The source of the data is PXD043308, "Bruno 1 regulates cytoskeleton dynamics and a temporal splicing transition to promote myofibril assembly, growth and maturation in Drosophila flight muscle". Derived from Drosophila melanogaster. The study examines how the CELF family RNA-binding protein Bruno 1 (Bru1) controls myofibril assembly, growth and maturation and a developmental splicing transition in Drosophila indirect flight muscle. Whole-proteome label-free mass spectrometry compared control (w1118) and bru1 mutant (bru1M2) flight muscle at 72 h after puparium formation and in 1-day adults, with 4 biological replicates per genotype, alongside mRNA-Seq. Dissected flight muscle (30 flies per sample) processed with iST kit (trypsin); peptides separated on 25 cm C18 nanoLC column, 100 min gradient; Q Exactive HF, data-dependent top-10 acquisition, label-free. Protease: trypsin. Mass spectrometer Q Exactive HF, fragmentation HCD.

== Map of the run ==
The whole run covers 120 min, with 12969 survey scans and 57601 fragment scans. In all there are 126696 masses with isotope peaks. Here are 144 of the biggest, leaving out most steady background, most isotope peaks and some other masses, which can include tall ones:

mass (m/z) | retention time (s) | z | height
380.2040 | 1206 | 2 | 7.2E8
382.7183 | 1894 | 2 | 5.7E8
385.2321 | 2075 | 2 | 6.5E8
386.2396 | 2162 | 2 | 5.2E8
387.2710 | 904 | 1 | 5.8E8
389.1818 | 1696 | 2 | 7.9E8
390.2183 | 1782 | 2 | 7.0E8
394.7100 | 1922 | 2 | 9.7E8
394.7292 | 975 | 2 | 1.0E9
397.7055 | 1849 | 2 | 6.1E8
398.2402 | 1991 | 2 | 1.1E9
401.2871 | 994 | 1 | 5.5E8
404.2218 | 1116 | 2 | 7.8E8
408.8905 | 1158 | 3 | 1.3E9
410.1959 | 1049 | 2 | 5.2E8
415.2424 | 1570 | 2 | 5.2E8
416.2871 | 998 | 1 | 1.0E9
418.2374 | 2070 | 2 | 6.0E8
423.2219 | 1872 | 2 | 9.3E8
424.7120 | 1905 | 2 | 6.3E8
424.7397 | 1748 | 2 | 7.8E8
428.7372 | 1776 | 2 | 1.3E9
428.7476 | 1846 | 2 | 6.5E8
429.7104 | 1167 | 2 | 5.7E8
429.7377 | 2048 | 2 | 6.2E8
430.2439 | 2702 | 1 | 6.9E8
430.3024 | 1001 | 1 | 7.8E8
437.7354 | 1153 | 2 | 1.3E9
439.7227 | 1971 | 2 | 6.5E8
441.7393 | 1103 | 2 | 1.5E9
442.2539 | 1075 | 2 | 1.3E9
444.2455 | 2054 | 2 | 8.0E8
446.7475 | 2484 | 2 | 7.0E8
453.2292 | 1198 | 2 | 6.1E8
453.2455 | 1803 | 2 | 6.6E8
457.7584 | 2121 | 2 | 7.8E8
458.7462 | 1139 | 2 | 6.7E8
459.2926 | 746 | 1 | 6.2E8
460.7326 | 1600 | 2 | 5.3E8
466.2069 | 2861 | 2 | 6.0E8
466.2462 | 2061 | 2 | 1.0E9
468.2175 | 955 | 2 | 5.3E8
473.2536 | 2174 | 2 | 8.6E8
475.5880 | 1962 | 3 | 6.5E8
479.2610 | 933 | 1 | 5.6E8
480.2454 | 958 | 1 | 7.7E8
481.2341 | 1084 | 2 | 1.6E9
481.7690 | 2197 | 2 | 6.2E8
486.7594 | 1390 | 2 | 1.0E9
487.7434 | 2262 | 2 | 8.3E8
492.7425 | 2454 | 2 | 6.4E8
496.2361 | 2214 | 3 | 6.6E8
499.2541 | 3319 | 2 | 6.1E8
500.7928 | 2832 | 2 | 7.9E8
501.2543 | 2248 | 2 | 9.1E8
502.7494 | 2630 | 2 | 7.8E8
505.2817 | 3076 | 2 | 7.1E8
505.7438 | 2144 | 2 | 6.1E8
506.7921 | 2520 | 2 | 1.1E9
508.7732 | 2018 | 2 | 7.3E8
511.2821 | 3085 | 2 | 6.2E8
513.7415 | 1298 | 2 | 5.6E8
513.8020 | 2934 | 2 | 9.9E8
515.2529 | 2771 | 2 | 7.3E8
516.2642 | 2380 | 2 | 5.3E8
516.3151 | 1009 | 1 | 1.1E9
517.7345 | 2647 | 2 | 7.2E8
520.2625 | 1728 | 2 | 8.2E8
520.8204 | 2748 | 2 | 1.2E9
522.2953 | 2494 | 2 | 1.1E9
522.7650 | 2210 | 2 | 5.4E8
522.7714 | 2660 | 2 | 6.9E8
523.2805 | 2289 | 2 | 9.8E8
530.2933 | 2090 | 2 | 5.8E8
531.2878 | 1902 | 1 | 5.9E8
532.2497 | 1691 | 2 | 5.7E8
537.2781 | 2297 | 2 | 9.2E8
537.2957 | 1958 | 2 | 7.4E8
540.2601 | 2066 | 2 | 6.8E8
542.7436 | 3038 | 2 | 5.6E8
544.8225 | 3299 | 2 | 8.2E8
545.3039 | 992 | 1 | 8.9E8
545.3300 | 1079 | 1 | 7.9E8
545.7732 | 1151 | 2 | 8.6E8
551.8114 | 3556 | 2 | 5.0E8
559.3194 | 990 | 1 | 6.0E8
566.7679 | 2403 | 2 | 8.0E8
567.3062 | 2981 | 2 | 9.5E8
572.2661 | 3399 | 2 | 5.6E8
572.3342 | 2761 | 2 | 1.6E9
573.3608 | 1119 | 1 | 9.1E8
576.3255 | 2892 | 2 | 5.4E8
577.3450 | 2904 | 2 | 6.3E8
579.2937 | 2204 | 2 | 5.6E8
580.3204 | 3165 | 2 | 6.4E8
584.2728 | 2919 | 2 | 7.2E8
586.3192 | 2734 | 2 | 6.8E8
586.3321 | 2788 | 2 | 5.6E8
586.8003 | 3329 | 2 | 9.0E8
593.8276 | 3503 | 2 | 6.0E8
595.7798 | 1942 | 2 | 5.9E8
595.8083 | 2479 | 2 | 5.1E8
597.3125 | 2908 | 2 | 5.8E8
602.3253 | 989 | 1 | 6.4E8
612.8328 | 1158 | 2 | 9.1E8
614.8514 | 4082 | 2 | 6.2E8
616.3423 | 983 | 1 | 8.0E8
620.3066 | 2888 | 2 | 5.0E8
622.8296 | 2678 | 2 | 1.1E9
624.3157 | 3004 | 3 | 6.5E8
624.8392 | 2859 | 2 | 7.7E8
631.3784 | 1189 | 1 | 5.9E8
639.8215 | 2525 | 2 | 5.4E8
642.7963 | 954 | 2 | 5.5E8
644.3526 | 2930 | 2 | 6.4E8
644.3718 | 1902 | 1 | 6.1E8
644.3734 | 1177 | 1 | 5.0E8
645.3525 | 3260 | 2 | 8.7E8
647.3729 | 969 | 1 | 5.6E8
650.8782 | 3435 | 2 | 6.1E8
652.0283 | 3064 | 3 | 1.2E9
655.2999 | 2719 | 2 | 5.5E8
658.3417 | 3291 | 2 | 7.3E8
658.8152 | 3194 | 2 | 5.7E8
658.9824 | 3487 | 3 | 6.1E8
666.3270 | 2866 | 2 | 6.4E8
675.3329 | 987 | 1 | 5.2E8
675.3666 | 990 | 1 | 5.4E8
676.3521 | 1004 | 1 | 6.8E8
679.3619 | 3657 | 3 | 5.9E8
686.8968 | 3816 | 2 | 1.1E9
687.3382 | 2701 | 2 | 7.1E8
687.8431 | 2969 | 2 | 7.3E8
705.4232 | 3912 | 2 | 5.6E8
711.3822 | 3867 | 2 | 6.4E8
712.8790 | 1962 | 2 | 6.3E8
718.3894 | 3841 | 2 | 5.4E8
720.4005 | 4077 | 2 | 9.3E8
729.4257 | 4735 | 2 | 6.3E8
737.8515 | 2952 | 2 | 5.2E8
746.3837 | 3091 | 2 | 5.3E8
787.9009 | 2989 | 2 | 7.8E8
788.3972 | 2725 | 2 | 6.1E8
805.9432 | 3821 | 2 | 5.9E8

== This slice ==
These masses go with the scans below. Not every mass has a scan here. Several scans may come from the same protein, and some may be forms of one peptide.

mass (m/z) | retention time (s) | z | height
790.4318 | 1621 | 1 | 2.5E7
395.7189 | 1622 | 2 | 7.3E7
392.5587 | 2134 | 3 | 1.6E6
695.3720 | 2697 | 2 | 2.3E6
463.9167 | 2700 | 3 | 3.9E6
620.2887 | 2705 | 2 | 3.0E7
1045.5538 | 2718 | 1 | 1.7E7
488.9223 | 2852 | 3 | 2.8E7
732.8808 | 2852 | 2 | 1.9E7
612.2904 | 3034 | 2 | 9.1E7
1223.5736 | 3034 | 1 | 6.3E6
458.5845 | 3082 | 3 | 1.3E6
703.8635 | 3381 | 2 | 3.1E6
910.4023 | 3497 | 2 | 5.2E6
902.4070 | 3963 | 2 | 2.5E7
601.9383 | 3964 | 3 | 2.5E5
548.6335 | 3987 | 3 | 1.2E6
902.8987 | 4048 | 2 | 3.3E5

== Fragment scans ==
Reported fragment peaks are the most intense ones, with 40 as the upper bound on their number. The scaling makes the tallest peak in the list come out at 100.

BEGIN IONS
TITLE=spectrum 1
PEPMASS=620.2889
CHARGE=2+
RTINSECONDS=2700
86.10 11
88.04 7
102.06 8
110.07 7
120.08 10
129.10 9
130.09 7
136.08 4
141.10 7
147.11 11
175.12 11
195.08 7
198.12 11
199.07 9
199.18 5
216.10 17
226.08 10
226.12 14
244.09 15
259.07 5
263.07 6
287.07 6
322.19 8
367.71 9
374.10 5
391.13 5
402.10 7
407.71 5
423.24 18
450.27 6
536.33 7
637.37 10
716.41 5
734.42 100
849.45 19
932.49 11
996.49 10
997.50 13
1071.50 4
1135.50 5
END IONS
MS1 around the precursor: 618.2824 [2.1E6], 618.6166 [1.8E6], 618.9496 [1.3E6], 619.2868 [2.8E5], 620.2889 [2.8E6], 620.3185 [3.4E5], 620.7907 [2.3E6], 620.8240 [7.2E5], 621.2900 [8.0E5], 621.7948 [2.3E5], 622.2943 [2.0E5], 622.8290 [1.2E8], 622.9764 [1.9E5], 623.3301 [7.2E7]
Assignments:
imm L/I: 86.10
imm D: 88.04
imm E: 102.06
imm F: 120.08
y1+: 175.12
a2+: 216.10
b2-H2O+: 226.08
b2+: 244.09
internal M[Oxidation]D: 263.07
y2+: 322.19
y6++: 367.71
b3-NH3+: 374.10
b3+: 391.13
y3+: 423.24
y5+: 637.37
y6-H2O+: 716.41
y6+: 734.42
y7+: 849.45
y8-CH4SO+: 932.49
y8+: 996.49
y8+ isotope: 997.50
Peptide call: NEM[Oxidation]DPTLTFR
Match confidence: 99%
Other candidates: none
Protein: Succinate dehydrogenase [ubiquinone] iron-sulfur subunit, mitochondrial (SdhB, P21914)

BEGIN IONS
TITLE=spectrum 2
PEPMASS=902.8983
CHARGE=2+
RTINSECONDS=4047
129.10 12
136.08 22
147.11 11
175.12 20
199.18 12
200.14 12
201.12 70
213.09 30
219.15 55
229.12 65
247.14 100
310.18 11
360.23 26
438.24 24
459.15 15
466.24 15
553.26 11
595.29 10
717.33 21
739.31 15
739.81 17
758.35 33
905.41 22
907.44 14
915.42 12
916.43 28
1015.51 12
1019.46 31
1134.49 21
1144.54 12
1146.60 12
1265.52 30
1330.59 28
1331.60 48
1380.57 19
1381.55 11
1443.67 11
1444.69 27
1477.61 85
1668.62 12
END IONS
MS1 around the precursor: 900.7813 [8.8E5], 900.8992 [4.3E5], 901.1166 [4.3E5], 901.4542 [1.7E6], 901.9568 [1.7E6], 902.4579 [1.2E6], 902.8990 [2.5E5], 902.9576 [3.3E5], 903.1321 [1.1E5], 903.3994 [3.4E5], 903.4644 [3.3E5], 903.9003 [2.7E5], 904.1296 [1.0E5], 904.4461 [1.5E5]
Assignments:
imm Y: 136.08
y1+: 175.12
a2+: 201.12
internal PD: 213.09
b2+: 229.12
b3-H2O+: 310.18
internal PDMN[Deamidated]: 459.15
y3+: 466.24
y4+: 595.29
y11++: 739.31
y11++ isotope: 739.81
y5+: 758.35
y6+: 905.41
y7+: 1019.46
y8+: 1134.49
y9+: 1265.52
y10+: 1380.57
y11+: 1477.61
Peptide call: DLVPDMN[Deamidated]NFYEQYR
Match confidence: 95%
Other candidates: none
Protein: Succinate dehydrogenase [ubiquinone] iron-sulfur subunit, mitochondrial (SdhB, P21914)

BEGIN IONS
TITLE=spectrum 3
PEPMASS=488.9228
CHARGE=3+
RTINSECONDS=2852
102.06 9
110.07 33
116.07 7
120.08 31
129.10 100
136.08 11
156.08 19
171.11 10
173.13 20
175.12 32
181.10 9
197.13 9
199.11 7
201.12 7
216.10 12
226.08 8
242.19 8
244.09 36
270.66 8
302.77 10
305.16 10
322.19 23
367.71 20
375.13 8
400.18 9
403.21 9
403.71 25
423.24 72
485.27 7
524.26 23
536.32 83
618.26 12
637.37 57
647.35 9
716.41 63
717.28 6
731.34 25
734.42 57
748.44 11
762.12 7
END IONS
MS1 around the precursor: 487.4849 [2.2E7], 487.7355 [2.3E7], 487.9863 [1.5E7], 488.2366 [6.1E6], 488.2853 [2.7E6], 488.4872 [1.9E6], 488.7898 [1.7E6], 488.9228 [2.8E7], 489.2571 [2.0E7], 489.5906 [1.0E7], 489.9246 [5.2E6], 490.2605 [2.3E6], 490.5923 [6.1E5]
Compared with scan 1, this peptide measures about 225.18 Da heavier. Shared peaks include scan 1's y1+, y2+, y3+, y5+, y6+ and y6++.
Assignments:
imm E: 102.06
imm F: 120.08
internal PT-CO: 171.11
y1+: 175.12
internal PT-H2O: 181.10
internal PT: 199.11
internal NE-CO: 216.10
internal NE-H2O: 226.08
b2+: 242.19
internal NE: 244.09
y2-NH3+: 305.16
y2+: 322.19
y6++: 367.71
internal NEM: 375.13
y3+: 423.24
b4+: 485.27
y4+: 536.32
y5+: 637.37
y6-H2O+: 716.41
b6+: 731.34
y6+: 734.42
Peptide call: IKNEMDPTLTFR
Match confidence: 99%
Other candidates: none
Protein: Succinate dehydrogenase [ubiquinone] iron-sulfur subunit, mitochondrial (SdhB, P21914)

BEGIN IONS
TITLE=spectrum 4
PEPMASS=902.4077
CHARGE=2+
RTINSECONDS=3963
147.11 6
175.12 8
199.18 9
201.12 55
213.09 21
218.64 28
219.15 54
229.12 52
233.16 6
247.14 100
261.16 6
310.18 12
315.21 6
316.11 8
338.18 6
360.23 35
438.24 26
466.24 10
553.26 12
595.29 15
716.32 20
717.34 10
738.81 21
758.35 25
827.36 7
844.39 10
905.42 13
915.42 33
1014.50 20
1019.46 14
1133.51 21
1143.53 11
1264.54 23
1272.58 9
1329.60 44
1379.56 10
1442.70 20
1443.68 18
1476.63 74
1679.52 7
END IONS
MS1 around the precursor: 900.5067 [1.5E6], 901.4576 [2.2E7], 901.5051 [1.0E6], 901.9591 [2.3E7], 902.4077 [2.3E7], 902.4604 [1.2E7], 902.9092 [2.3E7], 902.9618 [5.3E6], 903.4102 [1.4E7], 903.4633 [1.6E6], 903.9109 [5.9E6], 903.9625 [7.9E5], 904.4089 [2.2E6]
Relative to scan 2, this peptide measures about 0.98 Da lighter. Recurring here: that scan's b2+, y1+, y3+, y4+, y5+, y6+ and y7+. Moved by the same mass, divided by the ion's charge: that scan's y8+ to 1133.51, y9+ to 1264.54, y10+ to 1379.56, y11+ to 1476.63, y11++ to 738.81.
Assignments:
y1+: 175.12
a2+: 201.12
internal PD: 213.09
b2+: 229.12
b3-H2O+: 310.18
y2+: 338.18
y3+: 466.24
y4+: 595.29
y11++: 738.81
y5+: 758.35
y6+: 905.42
y7+: 1019.46
y8+: 1133.51
y9+: 1264.54
y10+: 1379.56
y11+: 1476.63
Peptide call: DLVPDMNNFYEQYR
Match confidence: 99%
Other candidates: none
Protein: Succinate dehydrogenase [ubiquinone] iron-sulfur subunit, mitochondrial (SdhB, P21914)

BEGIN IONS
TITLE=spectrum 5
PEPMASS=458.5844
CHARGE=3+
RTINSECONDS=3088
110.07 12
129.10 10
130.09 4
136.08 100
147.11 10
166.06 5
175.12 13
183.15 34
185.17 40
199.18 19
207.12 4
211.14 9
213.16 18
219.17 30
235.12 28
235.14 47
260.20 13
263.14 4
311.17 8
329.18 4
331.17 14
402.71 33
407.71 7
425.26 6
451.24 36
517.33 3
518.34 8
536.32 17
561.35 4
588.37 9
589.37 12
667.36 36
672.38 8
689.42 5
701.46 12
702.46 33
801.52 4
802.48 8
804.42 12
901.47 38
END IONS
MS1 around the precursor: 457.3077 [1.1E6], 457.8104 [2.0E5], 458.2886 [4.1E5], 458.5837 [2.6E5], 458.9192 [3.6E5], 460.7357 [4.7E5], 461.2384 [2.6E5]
Assignments:
imm H: 110.07
imm Y: 136.08
y1+: 175.12
internal PL-CO: 183.15
internal PH-CO: 207.12
internal PL: 211.14
internal PH: 235.12
a2+: 235.14
b2+: 263.14
y6++: 402.71
y7++: 451.24
y4+: 536.32
y5+: 667.36
y6+: 804.42
y7+: 901.47
Peptide call: VYPLPHMYVVR
Match confidence: 99%
Other candidates: none
Protein: Succinate dehydrogenase [ubiquinone] iron-sulfur subunit, mitochondrial (SdhB, P21914)

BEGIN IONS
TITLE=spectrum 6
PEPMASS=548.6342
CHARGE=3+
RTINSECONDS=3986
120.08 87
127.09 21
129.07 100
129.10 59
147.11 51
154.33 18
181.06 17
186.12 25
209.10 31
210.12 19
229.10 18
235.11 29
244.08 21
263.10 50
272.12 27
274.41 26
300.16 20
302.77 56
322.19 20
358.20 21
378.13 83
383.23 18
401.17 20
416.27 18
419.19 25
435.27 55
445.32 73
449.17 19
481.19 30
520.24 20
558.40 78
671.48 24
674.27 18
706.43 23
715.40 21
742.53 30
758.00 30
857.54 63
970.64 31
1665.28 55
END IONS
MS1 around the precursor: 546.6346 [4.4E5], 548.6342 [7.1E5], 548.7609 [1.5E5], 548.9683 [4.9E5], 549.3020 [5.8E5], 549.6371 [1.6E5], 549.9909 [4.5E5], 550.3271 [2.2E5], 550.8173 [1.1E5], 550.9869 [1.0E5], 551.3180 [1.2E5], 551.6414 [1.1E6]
Assignments:
y1-H2O+: 129.10
y1+: 147.11
internal LDA: 300.16
y3+: 445.32
y4+: 558.40
y5+: 671.48
b6+: 674.27
y6+: 742.53
y7+: 857.54
y8+: 970.64
Peptide call: EC[Carbamidomethyl]GPMVLDALIK[Carbamidomethyl]IK
Match confidence: 75%
Other candidates: none
Protein: Succinate dehydrogenase [ubiquinone] iron-sulfur subunit, mitochondrial (SdhB, P21914), if the peptide is right

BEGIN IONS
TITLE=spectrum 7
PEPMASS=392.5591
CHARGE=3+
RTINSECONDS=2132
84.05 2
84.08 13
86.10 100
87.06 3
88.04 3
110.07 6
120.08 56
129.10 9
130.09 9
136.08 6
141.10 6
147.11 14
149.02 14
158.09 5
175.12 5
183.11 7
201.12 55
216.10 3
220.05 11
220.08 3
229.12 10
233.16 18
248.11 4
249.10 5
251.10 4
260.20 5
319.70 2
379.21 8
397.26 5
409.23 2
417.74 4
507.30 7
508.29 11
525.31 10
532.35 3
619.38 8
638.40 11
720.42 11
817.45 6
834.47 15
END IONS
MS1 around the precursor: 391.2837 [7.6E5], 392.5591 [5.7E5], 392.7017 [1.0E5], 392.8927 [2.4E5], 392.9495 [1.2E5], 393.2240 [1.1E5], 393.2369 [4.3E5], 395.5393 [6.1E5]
Assignments:
imm K-NH3: 84.08
imm L/I: 86.10
imm N: 87.06
imm D: 88.04
y1-H2O+: 129.10
y1-NH3+: 130.09
y1+: 147.11
a2+: 201.12
internal NT: 216.10
b2+: 229.12
y2+: 260.20
y7-NH3++: 409.23
y7++: 417.74
y4+: 532.35
y5+: 619.38
y6+: 720.42
y7-NH3+: 817.45
y7+: 834.47
Peptide call: IDINTSK[Carbamidomethyl]SLK
Match confidence: 75%
Other candidates: none
Protein: Succinate dehydrogenase [ubiquinone] iron-sulfur subunit, mitochondrial (SdhB, P21914), if the peptide is right

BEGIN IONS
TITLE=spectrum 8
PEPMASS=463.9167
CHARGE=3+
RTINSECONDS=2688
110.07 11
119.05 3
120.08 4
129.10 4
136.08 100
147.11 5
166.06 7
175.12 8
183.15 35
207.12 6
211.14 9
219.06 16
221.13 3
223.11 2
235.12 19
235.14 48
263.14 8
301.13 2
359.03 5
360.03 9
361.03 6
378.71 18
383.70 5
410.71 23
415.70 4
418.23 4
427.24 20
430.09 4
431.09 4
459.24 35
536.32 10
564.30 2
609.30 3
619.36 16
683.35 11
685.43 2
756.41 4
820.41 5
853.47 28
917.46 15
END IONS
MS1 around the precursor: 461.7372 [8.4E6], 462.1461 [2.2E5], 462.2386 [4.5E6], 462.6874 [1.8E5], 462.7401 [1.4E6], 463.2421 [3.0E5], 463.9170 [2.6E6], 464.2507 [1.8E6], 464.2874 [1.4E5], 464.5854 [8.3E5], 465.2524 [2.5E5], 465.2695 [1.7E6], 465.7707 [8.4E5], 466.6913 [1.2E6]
Compared with scan 5, the neutral mass is about 16.00 Da heavier. Recurring here: that scan's b2+ and y1+. Moved by the same mass, divided by the ion's charge: that scan's y5+ to 683.35, y6+ to 820.41, y6++ to 410.71, y7+ to 917.46, y7++ to 459.24.
Assignments:
imm H: 110.07
imm Y: 136.08
y1+: 175.12
internal PL-CO: 183.15
internal PH-CO: 207.12
internal PL: 211.14
internal PH: 235.12
a2+: 235.14
b2+: 263.14
y6-CH4SO++: 378.71
y6++: 410.71
y7-CH4SO++: 427.24
y7++: 459.24
y9++: 564.30
y5-CH4SO+: 619.36
y5+: 683.35
y6-CH4SO+: 756.41
y6+: 820.41
y7-CH4SO+: 853.47
y7+: 917.46
Peptide call: VYPLPHM[Oxidation]YVVR
Match confidence: 99%
Other candidates: none
Protein: Succinate dehydrogenase [ubiquinone] iron-sulfur subunit, mitochondrial (SdhB, P21914)

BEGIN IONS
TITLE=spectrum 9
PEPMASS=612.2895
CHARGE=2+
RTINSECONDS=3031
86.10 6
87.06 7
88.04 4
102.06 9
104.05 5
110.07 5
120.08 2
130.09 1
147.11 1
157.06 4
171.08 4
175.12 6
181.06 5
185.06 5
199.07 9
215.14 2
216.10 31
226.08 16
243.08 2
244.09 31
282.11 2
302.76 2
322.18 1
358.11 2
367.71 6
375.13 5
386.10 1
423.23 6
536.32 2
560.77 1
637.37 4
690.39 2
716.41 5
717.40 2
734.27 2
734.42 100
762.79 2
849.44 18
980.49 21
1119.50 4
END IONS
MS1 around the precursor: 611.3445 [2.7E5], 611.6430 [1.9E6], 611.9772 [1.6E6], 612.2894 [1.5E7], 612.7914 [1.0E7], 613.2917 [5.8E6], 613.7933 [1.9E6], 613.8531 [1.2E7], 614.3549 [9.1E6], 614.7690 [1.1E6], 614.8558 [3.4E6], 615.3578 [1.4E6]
Against scan 1, the neutral mass is about 16.00 Da lighter. Shared peaks include that scan's b2+, y1+, y2+, y3+, y5+, y6+, y6++ and y7+. Shifted by that mass: that scan's b3+ to 375.13, y8+ to 980.49.
Assignments:
imm L/I: 86.10
a1+: 87.06
imm D: 88.04
imm E: 102.06
imm M: 104.05
imm F: 120.08
y1+: 175.12
internal TL: 215.14
a2+: 216.10
b2-H2O+: 226.08
b2+: 244.09
y2+: 322.18
b3-NH3+: 358.11
y6++: 367.71
b3+: 375.13
y3+: 423.23
y4+: 536.32
y5+: 637.37
y6-H2O+: 716.41
y6-NH3+: 717.40
y6+: 734.42
y7+: 849.44
y8+: 980.49
Peptide call: NEMDPTLTFR
Match confidence: 99%
Other candidates: none
Protein: Succinate dehydrogenase [ubiquinone] iron-sulfur subunit, mitochondrial (SdhB, P21914)

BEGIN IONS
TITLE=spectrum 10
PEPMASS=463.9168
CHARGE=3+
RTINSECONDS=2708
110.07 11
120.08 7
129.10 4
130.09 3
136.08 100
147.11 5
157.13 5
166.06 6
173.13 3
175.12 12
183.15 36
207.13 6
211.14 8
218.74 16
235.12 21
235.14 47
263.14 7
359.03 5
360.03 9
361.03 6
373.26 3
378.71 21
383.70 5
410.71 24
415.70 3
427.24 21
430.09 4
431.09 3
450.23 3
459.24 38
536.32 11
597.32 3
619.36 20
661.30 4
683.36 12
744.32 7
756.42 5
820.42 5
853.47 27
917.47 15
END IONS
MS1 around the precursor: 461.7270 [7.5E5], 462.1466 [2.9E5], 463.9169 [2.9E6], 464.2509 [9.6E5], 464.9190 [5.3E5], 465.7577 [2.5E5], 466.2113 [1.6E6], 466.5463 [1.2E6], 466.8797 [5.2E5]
Same precursor as scan 8 and at about the same time. Recurring here: that scan's b2+, y1+, y5+, y6+, y6++, y7+ and y7++.
Assignments:
imm H: 110.07
imm Y: 136.08
y1+: 175.12
internal PL-CO: 183.15
internal PH-CO: 207.13
internal PL: 211.14
internal PH: 235.12
a2+: 235.14
b2+: 263.14
y3+: 373.26
y6-CH4SO++: 378.71
y6++: 410.71
y7-CH4SO++: 427.24
y7++: 459.24
y4+: 536.32
y5-CH4SO+: 619.36
y5+: 683.36
y6-CH4SO+: 756.42
y6+: 820.42
y7-CH4SO+: 853.47
y7+: 917.47
Peptide call: VYPLPHM[Oxidation]YVVR
Match confidence: 99%
Other candidates: none
Protein: Succinate dehydrogenase [ubiquinone] iron-sulfur subunit, mitochondrial (SdhB, P21914)

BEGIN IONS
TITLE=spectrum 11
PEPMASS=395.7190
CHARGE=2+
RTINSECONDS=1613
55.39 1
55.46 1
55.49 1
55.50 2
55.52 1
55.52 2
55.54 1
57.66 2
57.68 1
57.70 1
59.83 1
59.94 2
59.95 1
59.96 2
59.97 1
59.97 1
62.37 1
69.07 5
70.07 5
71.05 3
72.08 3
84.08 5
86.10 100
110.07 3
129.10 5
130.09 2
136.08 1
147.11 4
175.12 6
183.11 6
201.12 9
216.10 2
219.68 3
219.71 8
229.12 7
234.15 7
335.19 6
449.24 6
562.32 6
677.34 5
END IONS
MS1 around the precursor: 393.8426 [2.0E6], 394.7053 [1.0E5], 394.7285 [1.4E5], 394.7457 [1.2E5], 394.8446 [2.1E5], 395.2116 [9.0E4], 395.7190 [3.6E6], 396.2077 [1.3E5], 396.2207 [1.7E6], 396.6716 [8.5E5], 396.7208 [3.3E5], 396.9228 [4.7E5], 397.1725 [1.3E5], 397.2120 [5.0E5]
Assignments:
imm K-NH3: 84.08
imm L/I: 86.10
y1-H2O+: 129.10
y1-NH3+: 130.09
y1+: 147.11
a2+: 201.12
internal NT: 216.10
b2+: 229.12
y2+: 234.15
y3+: 335.19
y4+: 449.24
y5+: 562.32
y6+: 677.34
Peptide call: IDINTSK
Match confidence: 99%
Other candidates: none
Protein: Succinate dehydrogenase [ubiquinone] iron-sulfur subunit, mitochondrial (SdhB, P21914)

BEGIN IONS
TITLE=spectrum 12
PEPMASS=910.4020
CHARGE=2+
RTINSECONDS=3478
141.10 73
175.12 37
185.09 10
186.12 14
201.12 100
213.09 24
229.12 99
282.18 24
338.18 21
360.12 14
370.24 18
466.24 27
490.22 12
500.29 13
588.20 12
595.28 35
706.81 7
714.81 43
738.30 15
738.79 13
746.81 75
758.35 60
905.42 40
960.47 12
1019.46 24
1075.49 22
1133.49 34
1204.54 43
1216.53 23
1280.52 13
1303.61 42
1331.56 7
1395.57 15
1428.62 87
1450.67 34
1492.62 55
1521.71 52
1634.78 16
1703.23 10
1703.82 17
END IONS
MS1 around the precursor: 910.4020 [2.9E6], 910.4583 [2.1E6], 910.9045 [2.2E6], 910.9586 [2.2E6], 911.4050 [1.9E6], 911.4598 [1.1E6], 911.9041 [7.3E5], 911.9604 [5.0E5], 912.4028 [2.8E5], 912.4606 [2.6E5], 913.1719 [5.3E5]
Against scan 4, the neutral mass is about 15.99 Da heavier. The peaks in common include scan 4's y1+, y2+, y3+, y4+, y5+, y6+, y7+ and y8+. Shifted by that mass, divided by the ion's charge: scan 4's y9+ to 1280.52, y10+ to 1395.57, y11+ to 1492.62, y11++ to 746.81.
Assignments:
y1+: 175.12
internal PD-CO: 185.09
a2+: 201.12
internal PD: 213.09
b2+: 229.12
y2+: 338.18
internal PDM[Oxidation]: 360.12
y3+: 466.24
y4+: 595.28
y11-CH4SO++: 714.81
y11-NH3++: 738.30
y11++: 746.81
y5+: 758.35
y6+: 905.42
y7+: 1019.46
y8+: 1133.49
y9+: 1280.52
y10-CH4SO+: 1331.56
y10+: 1395.57
y11-CH4SO+: 1428.62
y11+: 1492.62
Peptide call: DLVPDM[Oxidation]NNFYEQYR
Match confidence: 99%
Other candidates: none
Protein: Succinate dehydrogenase [ubiquinone] iron-sulfur subunit, mitochondrial (SdhB, P21914)

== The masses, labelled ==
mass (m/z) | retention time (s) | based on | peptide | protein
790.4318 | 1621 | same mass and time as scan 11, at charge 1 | IDINTSK | SdhB
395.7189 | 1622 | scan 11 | IDINTSK | SdhB
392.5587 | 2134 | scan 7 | IDINTSK[Carbamidomethyl]SLK (uncertain) | SdhB, if the peptide is right
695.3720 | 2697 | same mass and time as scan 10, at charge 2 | VYPLPHM[Oxidation]YVVR | SdhB
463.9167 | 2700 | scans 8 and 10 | VYPLPHM[Oxidation]YVVR | SdhB
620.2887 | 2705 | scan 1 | NEM[Oxidation]DPTLTFR | SdhB
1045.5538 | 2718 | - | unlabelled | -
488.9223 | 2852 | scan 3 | IKNEMDPTLTFR | SdhB
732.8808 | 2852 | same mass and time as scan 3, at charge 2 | IKNEMDPTLTFR | SdhB
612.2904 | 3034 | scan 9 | NEMDPTLTFR | SdhB
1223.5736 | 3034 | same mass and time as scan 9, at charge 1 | NEMDPTLTFR | SdhB
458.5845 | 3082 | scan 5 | VYPLPHMYVVR | SdhB
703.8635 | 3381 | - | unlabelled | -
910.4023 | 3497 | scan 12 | DLVPDM[Oxidation]NNFYEQYR | SdhB
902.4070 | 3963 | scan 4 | DLVPDMNNFYEQYR | SdhB
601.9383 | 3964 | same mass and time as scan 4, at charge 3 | DLVPDMNNFYEQYR | SdhB
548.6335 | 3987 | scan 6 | EC[Carbamidomethyl]GPMVLDALIK[Carbamidomethyl]IK (uncertain) | SdhB, if the peptide is right
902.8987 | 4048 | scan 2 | DLVPDMN[Deamidated]NFYEQYR | SdhB

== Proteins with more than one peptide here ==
- Scans 1, 2, 3, 4, 5, 8, 9, 10, 11 and 12: 5 peptides of Succinate dehydrogenase [ubiquinone] iron-sulfur subunit, mitochondrial (SdhB, P21914). These scans cover residues 86-97, 124-130 and 134-158 of its 297 residues. Scans 6 and 7 may belong here too.